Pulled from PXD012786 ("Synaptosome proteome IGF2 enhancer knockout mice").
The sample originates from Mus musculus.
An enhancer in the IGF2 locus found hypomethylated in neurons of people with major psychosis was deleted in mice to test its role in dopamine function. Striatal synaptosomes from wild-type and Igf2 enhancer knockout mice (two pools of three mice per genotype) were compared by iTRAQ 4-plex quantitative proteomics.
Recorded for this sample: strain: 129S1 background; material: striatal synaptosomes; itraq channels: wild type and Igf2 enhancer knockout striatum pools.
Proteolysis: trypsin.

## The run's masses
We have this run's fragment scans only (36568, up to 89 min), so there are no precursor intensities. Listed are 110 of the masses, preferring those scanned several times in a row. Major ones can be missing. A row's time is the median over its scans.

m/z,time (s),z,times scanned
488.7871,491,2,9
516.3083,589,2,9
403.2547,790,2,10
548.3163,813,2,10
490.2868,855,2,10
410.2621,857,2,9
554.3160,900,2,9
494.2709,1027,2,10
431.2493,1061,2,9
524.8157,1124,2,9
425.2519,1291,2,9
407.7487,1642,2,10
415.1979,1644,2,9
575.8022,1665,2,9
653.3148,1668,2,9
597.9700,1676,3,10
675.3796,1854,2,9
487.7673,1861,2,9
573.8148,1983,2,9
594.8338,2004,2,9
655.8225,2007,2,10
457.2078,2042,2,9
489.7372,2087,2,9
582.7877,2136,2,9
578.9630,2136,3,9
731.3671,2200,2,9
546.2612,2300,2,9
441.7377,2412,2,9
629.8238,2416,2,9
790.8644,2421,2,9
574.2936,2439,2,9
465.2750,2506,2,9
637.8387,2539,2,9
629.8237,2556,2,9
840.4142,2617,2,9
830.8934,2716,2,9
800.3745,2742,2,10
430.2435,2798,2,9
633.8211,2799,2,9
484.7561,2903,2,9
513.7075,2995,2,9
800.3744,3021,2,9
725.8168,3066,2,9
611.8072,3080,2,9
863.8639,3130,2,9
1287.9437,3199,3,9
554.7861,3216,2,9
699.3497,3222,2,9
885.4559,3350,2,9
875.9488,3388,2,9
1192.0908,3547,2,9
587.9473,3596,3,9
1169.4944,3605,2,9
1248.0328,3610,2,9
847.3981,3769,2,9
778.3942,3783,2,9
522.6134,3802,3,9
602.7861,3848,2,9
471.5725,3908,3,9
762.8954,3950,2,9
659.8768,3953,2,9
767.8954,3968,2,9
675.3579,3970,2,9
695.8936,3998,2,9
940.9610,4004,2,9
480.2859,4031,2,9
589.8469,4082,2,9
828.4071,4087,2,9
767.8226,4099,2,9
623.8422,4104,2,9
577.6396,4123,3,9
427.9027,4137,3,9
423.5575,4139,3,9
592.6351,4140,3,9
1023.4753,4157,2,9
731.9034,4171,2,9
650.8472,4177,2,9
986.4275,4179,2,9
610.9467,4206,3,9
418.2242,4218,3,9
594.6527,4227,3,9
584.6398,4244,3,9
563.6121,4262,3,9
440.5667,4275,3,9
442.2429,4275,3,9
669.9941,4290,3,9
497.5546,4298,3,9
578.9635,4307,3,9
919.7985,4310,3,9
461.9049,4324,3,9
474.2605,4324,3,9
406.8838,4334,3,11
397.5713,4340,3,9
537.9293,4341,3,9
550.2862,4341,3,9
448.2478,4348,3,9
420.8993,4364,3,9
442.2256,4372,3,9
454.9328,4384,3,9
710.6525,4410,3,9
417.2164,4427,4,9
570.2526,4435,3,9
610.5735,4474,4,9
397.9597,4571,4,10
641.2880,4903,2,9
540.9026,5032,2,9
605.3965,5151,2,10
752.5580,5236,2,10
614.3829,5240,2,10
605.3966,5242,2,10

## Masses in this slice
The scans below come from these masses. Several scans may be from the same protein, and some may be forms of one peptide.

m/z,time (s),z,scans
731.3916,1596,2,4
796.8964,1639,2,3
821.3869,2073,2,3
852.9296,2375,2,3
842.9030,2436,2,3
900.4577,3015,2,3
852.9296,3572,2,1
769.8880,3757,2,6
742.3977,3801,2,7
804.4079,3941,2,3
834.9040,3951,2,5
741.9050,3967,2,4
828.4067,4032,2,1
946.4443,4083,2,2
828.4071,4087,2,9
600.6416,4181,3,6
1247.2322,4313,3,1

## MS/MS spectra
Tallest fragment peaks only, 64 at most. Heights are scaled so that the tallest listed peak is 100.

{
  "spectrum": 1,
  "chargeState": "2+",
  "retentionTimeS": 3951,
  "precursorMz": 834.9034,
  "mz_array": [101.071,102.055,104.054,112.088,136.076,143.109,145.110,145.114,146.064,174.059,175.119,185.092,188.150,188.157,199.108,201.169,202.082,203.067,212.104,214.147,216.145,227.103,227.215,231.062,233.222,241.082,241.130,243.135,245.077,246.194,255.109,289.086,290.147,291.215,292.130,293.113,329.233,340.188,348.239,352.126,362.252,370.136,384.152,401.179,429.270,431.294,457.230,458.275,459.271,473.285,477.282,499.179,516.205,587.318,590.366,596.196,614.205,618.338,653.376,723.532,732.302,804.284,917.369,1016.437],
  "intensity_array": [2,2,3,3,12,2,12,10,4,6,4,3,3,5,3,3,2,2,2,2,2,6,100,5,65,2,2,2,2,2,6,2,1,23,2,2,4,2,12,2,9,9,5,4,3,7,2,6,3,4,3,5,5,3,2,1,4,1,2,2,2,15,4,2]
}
Top candidate: [Acetyl]-MDDREDLVYQAK[iTRAQ4plex]
Confidence: very strong, 99%
From: 14-3-3 protein epsilon (Ywhae, P62259)
Identified fragments: {"291.22": "y1", "362.25": "y2", "653.38": "y4", "174.06": "b1", "289.09": "b2", "804.28": "b6", "917.37": "b7", "1016.44": "b8", "473.29": "y3-NH3", "146.06": "a1", "401.18": "int. DRE", "457.23": "int. EDLV", "516.21": "int. DDRE", "101.07": "immonium Q", "102.06": "immonium E", "104.05": "immonium M", "112.09": "immonium R-NH3", "136.08": "immonium Y", "145.11": "tag ion"}
Another precursor seems to contribute: [iTRAQ4plex]-ALEESNYELEGK[iTRAQ4plex] [z=2] - b2 329.23, y2 348.24, b3 458.28, y3 477.28, b4 587.32, y4 590.37

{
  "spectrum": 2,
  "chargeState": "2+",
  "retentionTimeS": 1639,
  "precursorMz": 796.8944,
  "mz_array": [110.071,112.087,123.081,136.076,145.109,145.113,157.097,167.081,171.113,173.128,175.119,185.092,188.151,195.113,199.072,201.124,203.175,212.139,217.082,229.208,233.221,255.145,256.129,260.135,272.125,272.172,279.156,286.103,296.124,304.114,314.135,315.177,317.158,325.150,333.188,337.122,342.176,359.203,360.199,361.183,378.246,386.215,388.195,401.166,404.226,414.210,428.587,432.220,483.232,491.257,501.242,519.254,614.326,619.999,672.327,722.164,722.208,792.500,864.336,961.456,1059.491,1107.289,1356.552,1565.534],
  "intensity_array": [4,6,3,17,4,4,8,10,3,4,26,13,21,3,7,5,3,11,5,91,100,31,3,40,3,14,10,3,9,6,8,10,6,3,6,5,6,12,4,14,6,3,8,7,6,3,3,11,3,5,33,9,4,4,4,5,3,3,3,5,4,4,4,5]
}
Top candidate: [iTRAQ4plex]-DTASLSTTPSESPR
Confidence: very strong, 99%
From: Gephyrin (Gphn, Q8BUV3)
Identified fragments: {"175.12": "y1", "272.17": "y2", "359.20": "y3", "672.33": "y6", "961.46": "y9", "260.14": "b1", "361.18": "b2", "432.22": "b3", "519.25": "b4", "255.15": "y2-NH3", "342.18": "y3-NH3", "414.21": "b3-H2O", "501.24": "b4-H2O", "614.33": "b5-H2O", "333.19": "a2", "404.23": "a3", "491.26": "a4", "286.10": "int. SES-H2O", "296.12": "int. PSE-H2O", "304.11": "int. SES", "314.14": "int. PSE", "401.17": "int. PSES", "112.09": "immonium R-NH3", "145.11": "tag ion"}

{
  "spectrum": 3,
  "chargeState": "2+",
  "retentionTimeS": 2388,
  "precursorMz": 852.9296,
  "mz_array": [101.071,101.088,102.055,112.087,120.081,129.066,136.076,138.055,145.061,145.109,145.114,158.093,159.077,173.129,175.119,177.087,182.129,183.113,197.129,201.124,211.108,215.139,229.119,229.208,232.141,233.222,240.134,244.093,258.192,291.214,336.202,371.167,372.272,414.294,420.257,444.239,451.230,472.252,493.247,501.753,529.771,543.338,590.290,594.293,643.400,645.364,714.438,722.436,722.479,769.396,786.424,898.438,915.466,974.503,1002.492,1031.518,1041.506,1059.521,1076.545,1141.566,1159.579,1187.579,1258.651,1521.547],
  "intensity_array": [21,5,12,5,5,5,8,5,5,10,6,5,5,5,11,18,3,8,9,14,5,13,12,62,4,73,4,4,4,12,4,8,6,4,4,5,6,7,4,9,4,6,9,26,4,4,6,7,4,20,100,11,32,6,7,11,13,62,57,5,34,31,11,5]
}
Top candidate: [iTRAQ4plex]-IREQDESGQVEISA
Confidence: very strong, 99%
From: Hepatic and glial cell adhesion molecule (Hepacam, Q640R3)
Identified fragments: {"177.09": "y2", "258.19": "b1", "414.29": "b2", "543.34": "b3", "786.42": "b5", "915.47": "b6", "1002.49": "b7", "501.75": "b7 2+", "1059.52": "b8", "1187.58": "b9", "594.29": "b9 2+", "159.08": "y2-H2O", "769.40": "b5-NH3", "898.44": "b6-NH3", "1041.51": "b8-H2O", "974.50": "a7", "1159.58": "a9", "101.07": "immonium Q", "102.06": "immonium E", "112.09": "immonium R-NH3", "145.11": "tag ion"}

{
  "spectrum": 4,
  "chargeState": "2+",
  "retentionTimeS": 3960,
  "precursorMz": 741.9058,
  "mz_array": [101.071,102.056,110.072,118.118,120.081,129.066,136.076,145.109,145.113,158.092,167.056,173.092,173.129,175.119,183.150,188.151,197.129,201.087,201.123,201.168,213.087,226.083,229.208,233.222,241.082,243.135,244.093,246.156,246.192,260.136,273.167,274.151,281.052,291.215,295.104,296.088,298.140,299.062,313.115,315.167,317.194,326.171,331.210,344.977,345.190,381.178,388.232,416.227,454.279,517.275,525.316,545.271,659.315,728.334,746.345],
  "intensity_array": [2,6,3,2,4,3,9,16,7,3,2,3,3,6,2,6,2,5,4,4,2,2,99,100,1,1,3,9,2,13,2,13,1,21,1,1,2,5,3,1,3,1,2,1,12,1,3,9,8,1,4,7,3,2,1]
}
Top candidate: [iTRAQ4plex]-EAAENSLVAYK[iTRAQ4plex]
Confidence: very strong, 99%
From: 14-3-3 protein epsilon (Ywhae, P62259)
Identified fragments: {"291.22": "y1", "454.28": "y2", "525.32": "y3", "274.15": "b1", "345.19": "b2", "416.23": "b3", "545.27": "b4", "659.32": "b5", "746.35": "b6", "728.33": "b6-H2O", "246.16": "a1", "317.19": "a2", "388.23": "a3", "517.28": "a4", "315.17": "int. NSL", "102.06": "immonium E", "136.08": "immonium Y", "145.11": "tag ion"}

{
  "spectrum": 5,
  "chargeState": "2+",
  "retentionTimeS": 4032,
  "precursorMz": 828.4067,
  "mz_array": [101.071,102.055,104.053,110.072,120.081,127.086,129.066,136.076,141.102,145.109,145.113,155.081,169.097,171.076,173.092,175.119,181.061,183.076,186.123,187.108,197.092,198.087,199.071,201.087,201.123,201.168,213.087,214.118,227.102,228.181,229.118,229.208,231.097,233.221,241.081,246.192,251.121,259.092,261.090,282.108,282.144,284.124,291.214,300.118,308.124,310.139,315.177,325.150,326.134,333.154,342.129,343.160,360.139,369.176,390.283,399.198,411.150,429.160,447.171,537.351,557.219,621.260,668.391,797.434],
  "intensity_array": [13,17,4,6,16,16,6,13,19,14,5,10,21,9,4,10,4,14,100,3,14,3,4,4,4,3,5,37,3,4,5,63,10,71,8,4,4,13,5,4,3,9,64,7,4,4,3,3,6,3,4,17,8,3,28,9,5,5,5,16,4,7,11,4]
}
Top candidate: NVEAQSTEEMFVK[iTRAQ4plex]
Confidence: very strong, 99%
From: Leukocyte surface antigen CD47 (Cd47, Q61735)
Identified fragments: {"291.21": "y1", "390.28": "y2", "537.35": "y3", "668.39": "y4", "797.43": "y5", "214.12": "b2", "343.16": "b3", "197.09": "b2-NH3", "325.15": "b3-H2O", "326.13": "b3-NH3", "186.12": "a2", "342.13": "int. TEE-H2O", "360.14": "int. TEE", "447.17": "int. STEE", "101.07": "immonium Q", "102.06": "immonium E", "104.05": "immonium M", "120.08": "immonium F", "145.11": "tag ion"}

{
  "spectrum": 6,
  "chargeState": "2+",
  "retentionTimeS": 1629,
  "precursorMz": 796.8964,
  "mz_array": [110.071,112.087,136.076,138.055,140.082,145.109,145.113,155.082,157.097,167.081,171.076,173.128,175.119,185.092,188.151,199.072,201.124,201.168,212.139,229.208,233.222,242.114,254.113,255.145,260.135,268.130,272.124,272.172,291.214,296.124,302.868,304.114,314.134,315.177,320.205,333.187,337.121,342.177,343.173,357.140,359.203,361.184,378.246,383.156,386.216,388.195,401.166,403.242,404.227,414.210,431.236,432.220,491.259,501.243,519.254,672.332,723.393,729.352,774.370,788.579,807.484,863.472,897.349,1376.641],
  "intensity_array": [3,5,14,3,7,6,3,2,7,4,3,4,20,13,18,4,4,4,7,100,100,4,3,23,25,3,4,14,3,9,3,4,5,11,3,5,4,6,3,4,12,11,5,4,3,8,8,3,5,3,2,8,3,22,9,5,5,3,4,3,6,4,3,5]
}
The same precursor as scan 2 and at about the same time. The peaks in common include that scan's b1, b2, b3, b4, y1, y2, y3 and y6.
Top candidate: [iTRAQ4plex]-DTASLSTTPSESPR
Confidence: very strong, 99%
From: Gephyrin (Gphn, Q8BUV3)
Identified fragments: {"175.12": "y1", "272.17": "y2", "359.20": "y3", "672.33": "y6", "260.14": "b1", "361.18": "b2", "432.22": "b3", "519.25": "b4", "255.15": "y2-NH3", "342.18": "y3-NH3", "343.17": "b2-H2O", "414.21": "b3-H2O", "501.24": "b4-H2O", "333.19": "a2", "404.23": "a3", "491.26": "a4", "296.12": "int. PSE-H2O", "304.11": "int. SES", "314.13": "int. PSE", "401.17": "int. PSES", "112.09": "immonium R-NH3", "145.11": "tag ion"}

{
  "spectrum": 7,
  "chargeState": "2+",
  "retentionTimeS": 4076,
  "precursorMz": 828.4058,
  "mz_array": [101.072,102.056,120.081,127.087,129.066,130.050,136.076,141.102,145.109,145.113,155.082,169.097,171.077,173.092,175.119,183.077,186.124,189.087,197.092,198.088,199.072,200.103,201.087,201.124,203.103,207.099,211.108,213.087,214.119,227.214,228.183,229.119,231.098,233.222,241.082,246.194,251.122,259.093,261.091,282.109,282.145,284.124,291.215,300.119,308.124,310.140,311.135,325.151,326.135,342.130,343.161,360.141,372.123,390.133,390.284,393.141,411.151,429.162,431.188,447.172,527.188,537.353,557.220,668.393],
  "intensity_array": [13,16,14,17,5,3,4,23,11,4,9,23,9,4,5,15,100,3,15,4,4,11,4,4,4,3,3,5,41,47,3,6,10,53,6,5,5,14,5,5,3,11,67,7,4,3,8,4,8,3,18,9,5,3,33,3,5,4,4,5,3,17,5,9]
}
Same precursor as scan 5. Shared peaks include that scan's b2, b3, y1, y2, y3 and y4.
Top candidate: NVEAQSTEEMFVK[iTRAQ4plex]
Confidence: very strong, 99%
From: Leukocyte surface antigen CD47 (Cd47, Q61735)
Identified fragments: {"291.22": "y1", "390.28": "y2", "537.35": "y3", "668.39": "y4", "214.12": "b2", "343.16": "b3", "197.09": "b2-NH3", "325.15": "b3-H2O", "326.14": "b3-NH3", "186.12": "a2", "171.08": "int. ST-H2O", "173.09": "int. EA-CO", "183.08": "int. EA-H2O", "189.09": "int. ST", "200.10": "int. AQ", "201.09": "int. EA", "201.12": "int. VE-CO", "203.10": "int. TE-CO", "211.11": "int. VE-H2O", "213.09": "int. TE-H2O", "229.12": "int. VE", "231.10": "int. TE", "241.08": "int. EE-H2O", "259.09": "int. EE", "261.09": "int. EM", "342.13": "int. TEE-H2O", "360.14": "int. TEE", "372.12": "int. EEM-H2O", "390.13": "int. EEM", "447.17": "int. STEE", "101.07": "immonium Q", "102.06": "immonium E", "120.08": "immonium F", "145.11": "tag ion"}

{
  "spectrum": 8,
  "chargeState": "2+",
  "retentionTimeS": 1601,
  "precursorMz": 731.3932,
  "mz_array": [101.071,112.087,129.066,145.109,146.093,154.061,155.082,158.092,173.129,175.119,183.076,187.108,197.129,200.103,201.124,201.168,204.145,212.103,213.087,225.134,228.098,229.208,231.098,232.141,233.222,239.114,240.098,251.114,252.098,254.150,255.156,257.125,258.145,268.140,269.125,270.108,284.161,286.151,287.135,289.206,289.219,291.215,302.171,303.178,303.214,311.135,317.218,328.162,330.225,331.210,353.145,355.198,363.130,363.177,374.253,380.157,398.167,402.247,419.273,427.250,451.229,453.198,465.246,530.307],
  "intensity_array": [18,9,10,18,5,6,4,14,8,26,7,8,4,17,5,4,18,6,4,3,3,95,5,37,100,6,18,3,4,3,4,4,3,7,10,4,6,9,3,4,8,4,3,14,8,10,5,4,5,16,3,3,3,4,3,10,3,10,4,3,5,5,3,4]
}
Top candidate: [iTRAQ4plex]-SVAQQASLTEQR
Confidence: very strong, 99%
From: Rap1 GTPase-GDP dissociation stimulator 1 (Rap1gds1, E9Q912)
Identified fragments: {"175.12": "y1", "303.18": "y2", "232.14": "b1", "331.21": "b2", "402.25": "b3", "530.31": "b4", "158.09": "y1-NH3", "286.15": "y2-NH3", "204.15": "a1", "303.21": "a2", "374.25": "a3", "269.13": "int. QAS-H2O", "284.16": "int. SLT-H2O", "287.14": "int. QAS", "302.17": "int. SLT", "328.16": "int. AQQ", "101.07": "immonium Q", "112.09": "immonium R-NH3", "145.11": "tag ion"}

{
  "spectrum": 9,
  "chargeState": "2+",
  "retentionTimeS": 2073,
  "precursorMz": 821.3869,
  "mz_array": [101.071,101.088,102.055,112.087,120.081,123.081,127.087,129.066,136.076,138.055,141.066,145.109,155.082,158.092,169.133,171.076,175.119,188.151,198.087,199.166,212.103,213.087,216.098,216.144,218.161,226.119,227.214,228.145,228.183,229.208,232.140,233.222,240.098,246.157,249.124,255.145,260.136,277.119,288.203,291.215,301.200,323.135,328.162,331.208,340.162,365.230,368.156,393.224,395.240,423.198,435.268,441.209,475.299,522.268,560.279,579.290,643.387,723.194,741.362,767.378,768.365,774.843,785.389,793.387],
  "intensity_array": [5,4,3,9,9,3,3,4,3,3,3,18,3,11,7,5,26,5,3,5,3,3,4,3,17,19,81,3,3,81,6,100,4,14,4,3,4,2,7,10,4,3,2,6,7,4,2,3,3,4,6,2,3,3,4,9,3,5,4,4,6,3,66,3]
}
Top candidate: [iTRAQ4plex]-TFEGVDPQNTSM[Oxidation]R
Confidence: strong, 95%
From: Rab GDP dissociation inhibitor alpha (Gdi1, P50396)
Identified fragments: {"175.12": "y1", "246.16": "b1", "393.22": "b2", "522.27": "b3", "579.29": "b4", "793.39": "b6", "158.09": "y1-NH3", "560.28": "y5-CH4SO", "368.16": "y6-NH3 2+", "785.39": "y7-CH4SO", "218.16": "a1", "365.23": "a2", "101.07": "immonium Q", "102.06": "immonium E", "112.09": "immonium R-NH3", "120.08": "immonium F", "145.11": "tag ion"}

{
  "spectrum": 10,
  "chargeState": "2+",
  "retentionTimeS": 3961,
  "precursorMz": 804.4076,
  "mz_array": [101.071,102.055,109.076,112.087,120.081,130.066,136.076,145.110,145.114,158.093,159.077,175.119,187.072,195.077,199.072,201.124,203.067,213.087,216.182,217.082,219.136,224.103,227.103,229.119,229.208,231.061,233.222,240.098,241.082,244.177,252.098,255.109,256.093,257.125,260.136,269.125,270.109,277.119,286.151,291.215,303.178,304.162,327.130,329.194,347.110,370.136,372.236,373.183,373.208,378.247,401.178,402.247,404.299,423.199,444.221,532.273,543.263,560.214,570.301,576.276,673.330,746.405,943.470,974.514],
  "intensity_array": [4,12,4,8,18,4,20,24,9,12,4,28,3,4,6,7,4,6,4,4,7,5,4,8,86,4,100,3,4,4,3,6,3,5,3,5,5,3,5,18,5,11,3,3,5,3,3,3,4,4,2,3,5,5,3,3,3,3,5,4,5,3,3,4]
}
Top candidate: [iTRAQ4plex]-VAGM[Oxidation]DVELTVEER
Confidence: strong, 90%
From: 14-3-3 protein epsilon (Ywhae, P62259)
Identified fragments: {"175.12": "y1", "304.16": "y2", "532.27": "y4", "746.41": "y6", "974.51": "y8", "244.18": "b1", "372.24": "b3", "158.09": "y1-NH3", "286.15": "y2-H2O", "570.30": "b5-CH4SO", "216.18": "a1", "102.06": "immonium E", "112.09": "immonium R-NH3", "145.11": "tag ion"}

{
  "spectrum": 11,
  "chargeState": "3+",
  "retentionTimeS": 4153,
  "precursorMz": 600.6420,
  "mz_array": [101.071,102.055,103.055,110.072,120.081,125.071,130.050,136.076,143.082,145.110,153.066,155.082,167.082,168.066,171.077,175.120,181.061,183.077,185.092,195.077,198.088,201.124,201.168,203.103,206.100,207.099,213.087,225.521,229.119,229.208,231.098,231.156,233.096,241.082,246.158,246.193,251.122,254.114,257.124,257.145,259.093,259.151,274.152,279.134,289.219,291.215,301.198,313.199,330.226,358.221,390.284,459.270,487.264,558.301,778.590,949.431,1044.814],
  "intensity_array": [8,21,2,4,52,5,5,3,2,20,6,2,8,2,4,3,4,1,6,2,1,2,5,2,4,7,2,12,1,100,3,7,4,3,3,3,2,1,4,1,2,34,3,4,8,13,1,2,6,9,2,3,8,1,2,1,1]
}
Relative to scan 5, this peptide measures about 144.11 Da heavier. Recurring here: scan 5's y1 and y2. Moved by the same mass: scan 5's b2 to 358.22, b3 to 487.26.
Top candidate: [iTRAQ4plex]-NVEAQSTEEMFVK[iTRAQ4plex]
Confidence: very strong, 98%
From: Leukocyte surface antigen CD47 (Cd47, Q61735)
Identified fragments: {"291.22": "y1", "390.28": "y2", "259.15": "b1", "358.22": "b2", "487.26": "b3", "558.30": "b4", "231.16": "a1", "330.23": "a2", "459.27": "a3", "101.07": "immonium Q", "102.06": "immonium E", "120.08": "immonium F", "145.11": "tag ion"}

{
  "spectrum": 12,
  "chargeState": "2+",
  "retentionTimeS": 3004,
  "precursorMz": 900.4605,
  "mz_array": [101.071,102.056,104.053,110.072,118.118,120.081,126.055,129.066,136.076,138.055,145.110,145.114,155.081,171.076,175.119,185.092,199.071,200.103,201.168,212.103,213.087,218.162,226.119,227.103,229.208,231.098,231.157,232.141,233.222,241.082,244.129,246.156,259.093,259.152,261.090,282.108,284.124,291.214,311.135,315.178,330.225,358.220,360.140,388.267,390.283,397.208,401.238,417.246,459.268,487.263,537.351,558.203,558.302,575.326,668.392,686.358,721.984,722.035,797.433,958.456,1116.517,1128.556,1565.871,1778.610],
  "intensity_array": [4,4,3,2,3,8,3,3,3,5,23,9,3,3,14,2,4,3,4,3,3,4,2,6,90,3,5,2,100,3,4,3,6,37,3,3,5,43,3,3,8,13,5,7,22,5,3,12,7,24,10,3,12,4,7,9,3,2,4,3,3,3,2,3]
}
The same neutral mass as scan 11, at another charge, but 19 min earlier. Recurring here: that scan's b1, b2, b3, b4, y1 and y2.
Top candidate: [iTRAQ4plex]-NVEAQSTEEMFVK[iTRAQ4plex]
Confidence: very strong, 99%
From: Leukocyte surface antigen CD47 (Cd47, Q61735)
Identified fragments: {"291.21": "y1", "390.28": "y2", "537.35": "y3", "668.39": "y4", "797.43": "y5", "259.15": "b1", "358.22": "b2", "487.26": "b3", "558.30": "b4", "686.36": "b5", "231.16": "a1", "330.23": "a2", "459.27": "a3", "360.14": "int. TEE", "101.07": "immonium Q", "102.06": "immonium E", "104.05": "immonium M", "120.08": "immonium F", "145.11": "tag ion"}

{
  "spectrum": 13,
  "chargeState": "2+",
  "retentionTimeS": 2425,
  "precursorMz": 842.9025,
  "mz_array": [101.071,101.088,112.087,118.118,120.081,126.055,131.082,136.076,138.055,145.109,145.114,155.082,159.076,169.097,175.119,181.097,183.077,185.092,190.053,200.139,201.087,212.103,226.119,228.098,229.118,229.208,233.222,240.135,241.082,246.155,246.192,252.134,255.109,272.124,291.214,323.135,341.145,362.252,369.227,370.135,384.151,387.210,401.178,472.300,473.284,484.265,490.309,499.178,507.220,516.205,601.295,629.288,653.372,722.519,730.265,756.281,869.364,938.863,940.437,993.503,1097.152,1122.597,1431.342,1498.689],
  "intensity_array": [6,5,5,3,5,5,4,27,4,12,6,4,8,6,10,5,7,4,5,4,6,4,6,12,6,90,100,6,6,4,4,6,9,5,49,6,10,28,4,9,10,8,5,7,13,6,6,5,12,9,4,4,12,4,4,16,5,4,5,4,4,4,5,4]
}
Compared with scan 1, this peptide measures about 16.00 Da heavier. Recurring here: that scan's y1, y2 and y4. Shifted by that mass: that scan's b1 to 190.05.
Top candidate: [Acetyl]-M[Oxidation]DDREDLVYQAK[iTRAQ4plex]
Confidence: strong, 90%
From: 14-3-3 protein epsilon (Ywhae, P62259)
Identified fragments: {"291.21": "y1", "362.25": "y2", "490.31": "y3", "653.37": "y4", "190.05": "b1", "472.30": "y3-H2O", "473.28": "y3-NH3", "241.08": "b2-CH4SO", "756.28": "b6-CH4SO", "869.36": "b7-CH4SO", "401.18": "int. DRE", "516.21": "int. DDRE", "101.07": "immonium Q", "112.09": "immonium R-NH3", "136.08": "immonium Y", "145.11": "tag ion"}

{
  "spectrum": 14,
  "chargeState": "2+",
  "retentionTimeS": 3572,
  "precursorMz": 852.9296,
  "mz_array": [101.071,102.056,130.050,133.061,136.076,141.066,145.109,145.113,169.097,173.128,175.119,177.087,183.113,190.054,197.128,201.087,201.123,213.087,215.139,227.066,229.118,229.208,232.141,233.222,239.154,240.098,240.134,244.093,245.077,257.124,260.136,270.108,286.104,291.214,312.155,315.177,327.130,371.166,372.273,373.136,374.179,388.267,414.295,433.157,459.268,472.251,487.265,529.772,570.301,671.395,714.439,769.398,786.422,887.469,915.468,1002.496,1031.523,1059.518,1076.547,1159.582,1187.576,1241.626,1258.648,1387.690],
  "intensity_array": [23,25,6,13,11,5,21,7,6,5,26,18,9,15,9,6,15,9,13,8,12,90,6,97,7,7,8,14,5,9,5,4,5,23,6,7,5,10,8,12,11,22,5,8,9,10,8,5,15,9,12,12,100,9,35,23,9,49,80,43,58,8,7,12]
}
The same precursor as scan 3, but 20 min later. Recurring here: scan 3's b2, b5, b6, b7, b8, b9 and y2.
Top candidate: [iTRAQ4plex]-IREQDESGQVEISA
Confidence: very strong, 99%
From: Hepatic and glial cell adhesion molecule (Hepacam, Q640R3)
Identified fragments: {"177.09": "y2", "414.30": "b2", "671.40": "b4", "786.42": "b5", "915.47": "b6", "1002.50": "b7", "1059.52": "b8", "1187.58": "b9", "769.40": "b5-NH3", "887.47": "a6", "1031.52": "a8", "1159.58": "a9", "373.14": "int. EQD", "101.07": "immonium Q", "102.06": "immonium E", "145.11": "tag ion"}

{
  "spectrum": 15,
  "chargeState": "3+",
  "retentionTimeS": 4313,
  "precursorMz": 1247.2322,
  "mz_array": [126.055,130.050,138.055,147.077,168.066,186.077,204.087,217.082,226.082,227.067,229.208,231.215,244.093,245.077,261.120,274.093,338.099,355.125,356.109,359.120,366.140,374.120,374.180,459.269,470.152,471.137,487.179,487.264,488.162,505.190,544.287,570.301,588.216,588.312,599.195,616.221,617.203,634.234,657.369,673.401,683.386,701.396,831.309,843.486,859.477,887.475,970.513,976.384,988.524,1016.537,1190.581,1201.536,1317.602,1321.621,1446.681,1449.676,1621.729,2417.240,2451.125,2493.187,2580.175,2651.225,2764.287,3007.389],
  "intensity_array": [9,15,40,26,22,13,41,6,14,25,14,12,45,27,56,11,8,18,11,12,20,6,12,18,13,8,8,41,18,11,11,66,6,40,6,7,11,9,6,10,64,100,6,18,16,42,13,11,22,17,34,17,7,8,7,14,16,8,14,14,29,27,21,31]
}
Top candidate: [iTRAQ4plex]-DNLTLWTSDMQGDGEEQNK[iTRAQ4plex]EALQDVEDENQ
Confidence: very strong, 99%
From: 14-3-3 protein epsilon (Ywhae, P62259)
Identified fragments: {"147.08": "y1", "261.12": "y2", "505.19": "y4", "634.23": "y5", "976.38": "y8", "374.18": "b2", "487.26": "b3", "588.31": "b4", "701.40": "b5", "887.48": "b6", "988.52": "b7", "1190.58": "b9", "1321.62": "b10", "1449.68": "b11", "1621.73": "b13", "2451.13": "b19", "2580.18": "b20", "2651.23": "b21", "2764.29": "b22", "1446.68": "b23 2+", "3007.39": "b24", "130.05": "y1-NH3", "244.09": "y2-NH3", "487.18": "y4-H2O", "488.16": "y4-NH3", "616.22": "y5-H2O", "617.20": "y5-NH3", "831.31": "y7-NH3", "570.30": "b4-H2O", "683.39": "b5-H2O", "970.51": "b7-H2O", "1317.60": "b21-NH3 2+", "459.27": "a3", "673.40": "a5", "859.48": "a6", "217.08": "int. ED-CO", "227.07": "int. ED-H2O", "245.08": "int. ED", "356.11": "int. EDE-H2O", "359.12": "int. DEN", "374.12": "int. EDE"}

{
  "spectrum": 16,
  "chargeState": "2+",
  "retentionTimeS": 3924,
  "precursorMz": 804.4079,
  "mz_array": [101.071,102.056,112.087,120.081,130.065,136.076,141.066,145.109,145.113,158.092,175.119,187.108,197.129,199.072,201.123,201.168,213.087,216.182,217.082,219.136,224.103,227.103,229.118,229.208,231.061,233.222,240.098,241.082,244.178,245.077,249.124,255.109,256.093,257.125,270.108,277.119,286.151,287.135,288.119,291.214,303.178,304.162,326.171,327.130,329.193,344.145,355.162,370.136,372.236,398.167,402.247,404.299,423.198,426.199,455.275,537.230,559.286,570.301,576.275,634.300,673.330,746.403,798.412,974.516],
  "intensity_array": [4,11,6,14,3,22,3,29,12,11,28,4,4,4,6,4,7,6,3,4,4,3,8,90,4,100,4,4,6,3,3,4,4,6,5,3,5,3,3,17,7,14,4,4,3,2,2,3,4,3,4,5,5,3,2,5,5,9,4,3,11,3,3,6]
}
The same precursor as scan 10. Shared peaks include scan 10's b1, b3, y1, y2, y6 and y8.
Top candidate: [iTRAQ4plex]-VAGM[Oxidation]DVELTVEER
Confidence: very strong, 99%
From: 14-3-3 protein epsilon (Ywhae, P62259)
Identified fragments: {"175.12": "y1", "304.16": "y2", "746.40": "y6", "974.52": "y8", "244.18": "b1", "372.24": "b3", "634.30": "b5", "158.09": "y1-NH3", "286.15": "y2-H2O", "287.14": "y2-NH3", "455.28": "b4-CH4SO", "570.30": "b5-CH4SO", "798.41": "b7-CH4SO", "216.18": "a1", "102.06": "immonium E", "112.09": "immonium R-NH3", "145.11": "tag ion"}

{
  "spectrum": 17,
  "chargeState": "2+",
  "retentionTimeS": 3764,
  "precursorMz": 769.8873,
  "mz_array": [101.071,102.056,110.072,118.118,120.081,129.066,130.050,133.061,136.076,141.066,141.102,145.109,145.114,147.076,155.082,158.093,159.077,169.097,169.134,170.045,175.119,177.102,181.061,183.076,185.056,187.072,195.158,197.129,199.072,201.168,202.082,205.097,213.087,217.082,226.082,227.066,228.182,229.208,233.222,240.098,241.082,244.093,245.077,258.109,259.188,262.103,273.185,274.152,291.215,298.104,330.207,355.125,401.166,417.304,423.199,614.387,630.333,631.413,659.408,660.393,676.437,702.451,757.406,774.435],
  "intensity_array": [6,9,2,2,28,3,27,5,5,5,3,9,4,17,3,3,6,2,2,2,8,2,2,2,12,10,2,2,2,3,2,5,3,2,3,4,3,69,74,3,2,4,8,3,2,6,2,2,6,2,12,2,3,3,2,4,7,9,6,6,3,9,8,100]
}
Top candidate: [iTRAQ4plex]-K[iTRAQ4plex]QNDVFGEADQ
Confidence: very strong, 99%
From: Rab GDP dissociation inhibitor alpha (Gdi1, P50396)
Identified fragments: {"147.08": "y1", "262.10": "y2", "417.30": "b1", "659.41": "b3", "774.44": "b4", "129.07": "y1-H2O", "130.05": "y1-NH3", "244.09": "y2-H2O", "245.08": "y2-NH3", "757.41": "b4-NH3", "630.33": "b9-H2O 2+", "631.41": "a3", "240.10": "int. GEA-H2O", "258.11": "int. GEA", "101.07": "immonium Q", "102.06": "immonium E", "120.08": "immonium F", "145.11": "tag ion"}

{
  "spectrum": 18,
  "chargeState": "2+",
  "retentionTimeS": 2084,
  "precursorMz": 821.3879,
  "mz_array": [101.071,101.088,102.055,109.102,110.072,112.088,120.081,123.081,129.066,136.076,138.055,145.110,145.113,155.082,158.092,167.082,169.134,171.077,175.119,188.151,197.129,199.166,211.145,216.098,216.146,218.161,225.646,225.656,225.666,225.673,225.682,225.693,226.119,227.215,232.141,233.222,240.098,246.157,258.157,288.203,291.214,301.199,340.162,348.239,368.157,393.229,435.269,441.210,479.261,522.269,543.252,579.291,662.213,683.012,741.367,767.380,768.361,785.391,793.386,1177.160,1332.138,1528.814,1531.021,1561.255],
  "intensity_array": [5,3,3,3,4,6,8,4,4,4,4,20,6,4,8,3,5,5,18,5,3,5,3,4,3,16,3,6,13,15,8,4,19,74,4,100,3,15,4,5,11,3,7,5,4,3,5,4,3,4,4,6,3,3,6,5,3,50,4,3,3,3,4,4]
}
Same precursor as scan 9 and at about the same time. Shared peaks include scan 9's b1, b2, b3, b4, b6 and y1.
Top candidate: [iTRAQ4plex]-TFEGVDPQNTSM[Oxidation]R
Confidence: strong, 90%
From: Rab GDP dissociation inhibitor alpha (Gdi1, P50396)
Identified fragments: {"175.12": "y1", "246.16": "b1", "393.23": "b2", "522.27": "b3", "579.29": "b4", "793.39": "b6", "158.09": "y1-NH3", "258.16": "y2-CH4SO", "368.16": "y6-NH3 2+", "785.39": "y7-CH4SO", "218.16": "a1", "101.07": "immonium Q", "102.06": "immonium E", "112.09": "immonium R-NH3", "120.08": "immonium F", "145.11": "tag ion"}

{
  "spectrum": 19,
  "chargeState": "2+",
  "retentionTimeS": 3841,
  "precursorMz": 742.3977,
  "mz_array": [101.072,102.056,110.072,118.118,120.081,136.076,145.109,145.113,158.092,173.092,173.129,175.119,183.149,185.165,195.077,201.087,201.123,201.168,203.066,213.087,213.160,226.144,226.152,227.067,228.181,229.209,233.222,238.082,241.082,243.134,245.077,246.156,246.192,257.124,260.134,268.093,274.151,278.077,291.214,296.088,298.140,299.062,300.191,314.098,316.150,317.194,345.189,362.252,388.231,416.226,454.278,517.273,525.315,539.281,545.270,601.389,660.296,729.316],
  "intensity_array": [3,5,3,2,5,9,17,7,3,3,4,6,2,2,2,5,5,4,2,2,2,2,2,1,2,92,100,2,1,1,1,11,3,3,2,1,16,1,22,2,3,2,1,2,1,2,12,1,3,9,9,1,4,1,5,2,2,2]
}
Compared with scan 4, this peptide measures about 0.98 Da heavier. Recurring here: that scan's b1, b2, b3, b4, y1, y2 and y3. Moved by the same mass: scan 4's b5 to 660.30.
Top candidate: [iTRAQ4plex]-EAAEN[Deamidated]SLVAYK[iTRAQ4plex]
Confidence: very strong, 98%
From: 14-3-3 protein epsilon (Ywhae, P62259)
Identified fragments: {"291.21": "y1", "454.28": "y2", "525.32": "y3", "274.15": "b1", "345.19": "b2", "416.23": "b3", "545.27": "b4", "660.30": "b5", "729.32": "b6-H2O", "246.16": "a1", "317.19": "a2", "388.23": "a3", "517.27": "a4", "298.14": "int. N[Deamidated]SL-H2O", "300.19": "int. SLV", "316.15": "int. N[Deamidated]SL", "102.06": "immonium E", "136.08": "immonium Y", "145.11": "tag ion"}

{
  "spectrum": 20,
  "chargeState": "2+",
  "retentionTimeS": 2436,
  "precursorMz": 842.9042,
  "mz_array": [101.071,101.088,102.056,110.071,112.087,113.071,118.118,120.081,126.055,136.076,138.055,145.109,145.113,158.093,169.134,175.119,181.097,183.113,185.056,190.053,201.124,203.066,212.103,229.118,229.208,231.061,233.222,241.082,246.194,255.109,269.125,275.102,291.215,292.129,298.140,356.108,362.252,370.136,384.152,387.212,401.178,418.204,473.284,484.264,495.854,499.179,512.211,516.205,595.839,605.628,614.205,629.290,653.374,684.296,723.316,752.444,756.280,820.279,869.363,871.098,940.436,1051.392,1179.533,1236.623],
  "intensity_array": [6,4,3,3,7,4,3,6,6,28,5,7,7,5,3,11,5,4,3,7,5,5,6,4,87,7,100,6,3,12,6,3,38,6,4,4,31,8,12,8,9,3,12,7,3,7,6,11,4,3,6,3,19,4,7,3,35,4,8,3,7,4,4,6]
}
The same precursor as scan 13 and at about the same time. The peaks in common include scan 13's b1, y1, y2 and y4.
Top candidate: [Acetyl]-M[Oxidation]DDREDLVYQAK[iTRAQ4plex]
Confidence: very strong, 99%
From: 14-3-3 protein epsilon (Ywhae, P62259)
Identified fragments: {"291.22": "y1", "362.25": "y2", "653.37": "y4", "752.44": "y5", "190.05": "b1", "820.28": "b6", "473.28": "y3-NH3", "241.08": "b2-CH4SO", "356.11": "b3-CH4SO", "512.21": "b4-CH4SO", "756.28": "b6-CH4SO", "869.36": "b7-CH4SO", "401.18": "int. DRE", "516.21": "int. DDRE", "101.07": "immonium Q", "102.06": "immonium E", "112.09": "immonium R-NH3", "136.08": "immonium Y", "145.11": "tag ion"}

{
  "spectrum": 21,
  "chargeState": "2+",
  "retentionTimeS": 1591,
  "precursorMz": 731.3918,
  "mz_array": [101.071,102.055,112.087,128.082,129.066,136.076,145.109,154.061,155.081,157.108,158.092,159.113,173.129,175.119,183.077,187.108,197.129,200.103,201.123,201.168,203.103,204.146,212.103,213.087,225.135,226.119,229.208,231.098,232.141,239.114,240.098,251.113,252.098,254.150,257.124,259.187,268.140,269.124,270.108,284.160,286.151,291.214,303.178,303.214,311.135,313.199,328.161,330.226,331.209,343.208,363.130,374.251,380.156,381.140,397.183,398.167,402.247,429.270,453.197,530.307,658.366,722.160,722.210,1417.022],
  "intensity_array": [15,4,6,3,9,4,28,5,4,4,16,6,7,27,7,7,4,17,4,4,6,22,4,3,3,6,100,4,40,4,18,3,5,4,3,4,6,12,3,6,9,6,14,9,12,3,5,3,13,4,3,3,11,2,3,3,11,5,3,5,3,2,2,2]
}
Same precursor as scan 8 and at about the same time. Shared peaks include that scan's b1, b2, b3, b4, y1 and y2.
Top candidate: [iTRAQ4plex]-SVAQQASLTEQR
Confidence: very strong, 99%
From: Rap1 GTPase-GDP dissociation stimulator 1 (Rap1gds1, E9Q912)
Identified fragments: {"175.12": "y1", "303.18": "y2", "232.14": "b1", "331.21": "b2", "402.25": "b3", "530.31": "b4", "658.37": "b5", "157.11": "y1-H2O", "158.09": "y1-NH3", "286.15": "y2-NH3", "313.20": "b2-H2O", "204.15": "a1", "303.21": "a2", "374.25": "a3", "328.16": "int. AQQ", "101.07": "immonium Q", "102.06": "immonium E", "112.09": "immonium R-NH3", "145.11": "tag ion"}

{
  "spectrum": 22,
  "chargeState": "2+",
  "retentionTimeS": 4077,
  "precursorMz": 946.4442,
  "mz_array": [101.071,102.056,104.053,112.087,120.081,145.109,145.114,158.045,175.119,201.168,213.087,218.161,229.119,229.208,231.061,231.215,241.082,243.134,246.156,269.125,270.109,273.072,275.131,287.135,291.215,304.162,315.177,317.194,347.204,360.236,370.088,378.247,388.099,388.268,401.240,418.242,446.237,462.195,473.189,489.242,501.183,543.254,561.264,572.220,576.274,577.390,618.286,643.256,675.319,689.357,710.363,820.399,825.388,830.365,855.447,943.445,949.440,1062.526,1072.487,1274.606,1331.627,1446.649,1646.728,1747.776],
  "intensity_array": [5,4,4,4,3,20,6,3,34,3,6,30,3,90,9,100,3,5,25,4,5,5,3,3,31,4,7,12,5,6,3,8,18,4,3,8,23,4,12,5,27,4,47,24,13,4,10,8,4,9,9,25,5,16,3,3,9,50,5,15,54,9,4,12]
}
Top candidate: [iTRAQ4plex]-TAEDGPDLEMLSGQER
Confidence: very strong, 99%
From: Peptidyl-prolyl cis-trans isomerase FKBP8 (Fkbp8, O35465)
Identified fragments: {"175.12": "y1", "304.16": "y2", "489.24": "y4", "576.27": "y5", "689.36": "y6", "820.40": "y7", "949.44": "y8", "1062.53": "y9", "1274.61": "y11", "1331.63": "y12", "1446.65": "y13", "1646.73": "y15", "246.16": "b1", "317.19": "b2", "446.24": "b3", "561.26": "b4", "618.29": "b5", "830.37": "b7", "943.45": "b8", "1072.49": "b9", "287.14": "y2-NH3", "543.25": "b4-H2O", "218.16": "a1", "418.24": "a3", "213.09": "int. PD", "229.12": "int. DL", "243.13": "int. LE", "270.11": "int. DGP", "101.07": "immonium Q", "102.06": "immonium E", "104.05": "immonium M", "112.09": "immonium R-NH3", "145.11": "tag ion"}

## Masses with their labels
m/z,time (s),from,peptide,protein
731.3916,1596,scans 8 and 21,[iTRAQ4plex]-SVAQQASLTEQR,Rap1gds1
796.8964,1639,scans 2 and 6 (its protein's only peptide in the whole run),[iTRAQ4plex]-DTASLSTTPSESPR,Gphn (rests on one peptide)
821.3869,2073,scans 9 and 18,[iTRAQ4plex]-TFEGVDPQNTSM[Oxidation]R,Gdi1
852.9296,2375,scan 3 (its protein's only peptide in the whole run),[iTRAQ4plex]-IREQDESGQVEISA,Hepacam (rests on one peptide)
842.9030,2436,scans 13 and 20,[Acetyl]-M[Oxidation]DDREDLVYQAK[iTRAQ4plex],Ywhae
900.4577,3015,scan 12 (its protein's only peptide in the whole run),[iTRAQ4plex]-NVEAQSTEEMFVK[iTRAQ4plex],Cd47 (rests on one peptide)
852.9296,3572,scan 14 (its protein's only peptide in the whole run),[iTRAQ4plex]-IREQDESGQVEISA,Hepacam (rests on one peptide)
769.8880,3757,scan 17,[iTRAQ4plex]-K[iTRAQ4plex]QNDVFGEADQ,Gdi1
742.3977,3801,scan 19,[iTRAQ4plex]-EAAEN[Deamidated]SLVAYK[iTRAQ4plex],Ywhae
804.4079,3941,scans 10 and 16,[iTRAQ4plex]-VAGM[Oxidation]DVELTVEER,Ywhae
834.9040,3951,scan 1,[Acetyl]-MDDREDLVYQAK[iTRAQ4plex],Ywhae
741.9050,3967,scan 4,[iTRAQ4plex]-EAAENSLVAYK[iTRAQ4plex],Ywhae
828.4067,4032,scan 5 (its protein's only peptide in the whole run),NVEAQSTEEMFVK[iTRAQ4plex],Cd47 (rests on one peptide)
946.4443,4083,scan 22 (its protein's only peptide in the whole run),[iTRAQ4plex]-TAEDGPDLEMLSGQER,Fkbp8 (rests on one peptide)
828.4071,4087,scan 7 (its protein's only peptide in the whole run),NVEAQSTEEMFVK[iTRAQ4plex],Cd47 (rests on one peptide)
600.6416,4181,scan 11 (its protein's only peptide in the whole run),[iTRAQ4plex]-NVEAQSTEEMFVK[iTRAQ4plex],Cd47 (rests on one peptide)
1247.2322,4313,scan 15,[iTRAQ4plex]-DNLTLWTSDMQGDGEEQNK[iTRAQ4plex]EALQDVEDENQ,Ywhae

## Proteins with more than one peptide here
- Scans 1, 4, 10, 13, 15, 16, 19 and 20: 4 peptides of 14-3-3 protein epsilon (Ywhae, P62259). These scans cover residues 1-12, 30-42, 143-153 and 226-255 of its 255 residues.
- Scans 9, 17 and 18: 2 peptides of Rab GDP dissociation inhibitor alpha (Gdi1, P50396). These scans cover residues 157-169 and 437-447 of its 447 residues.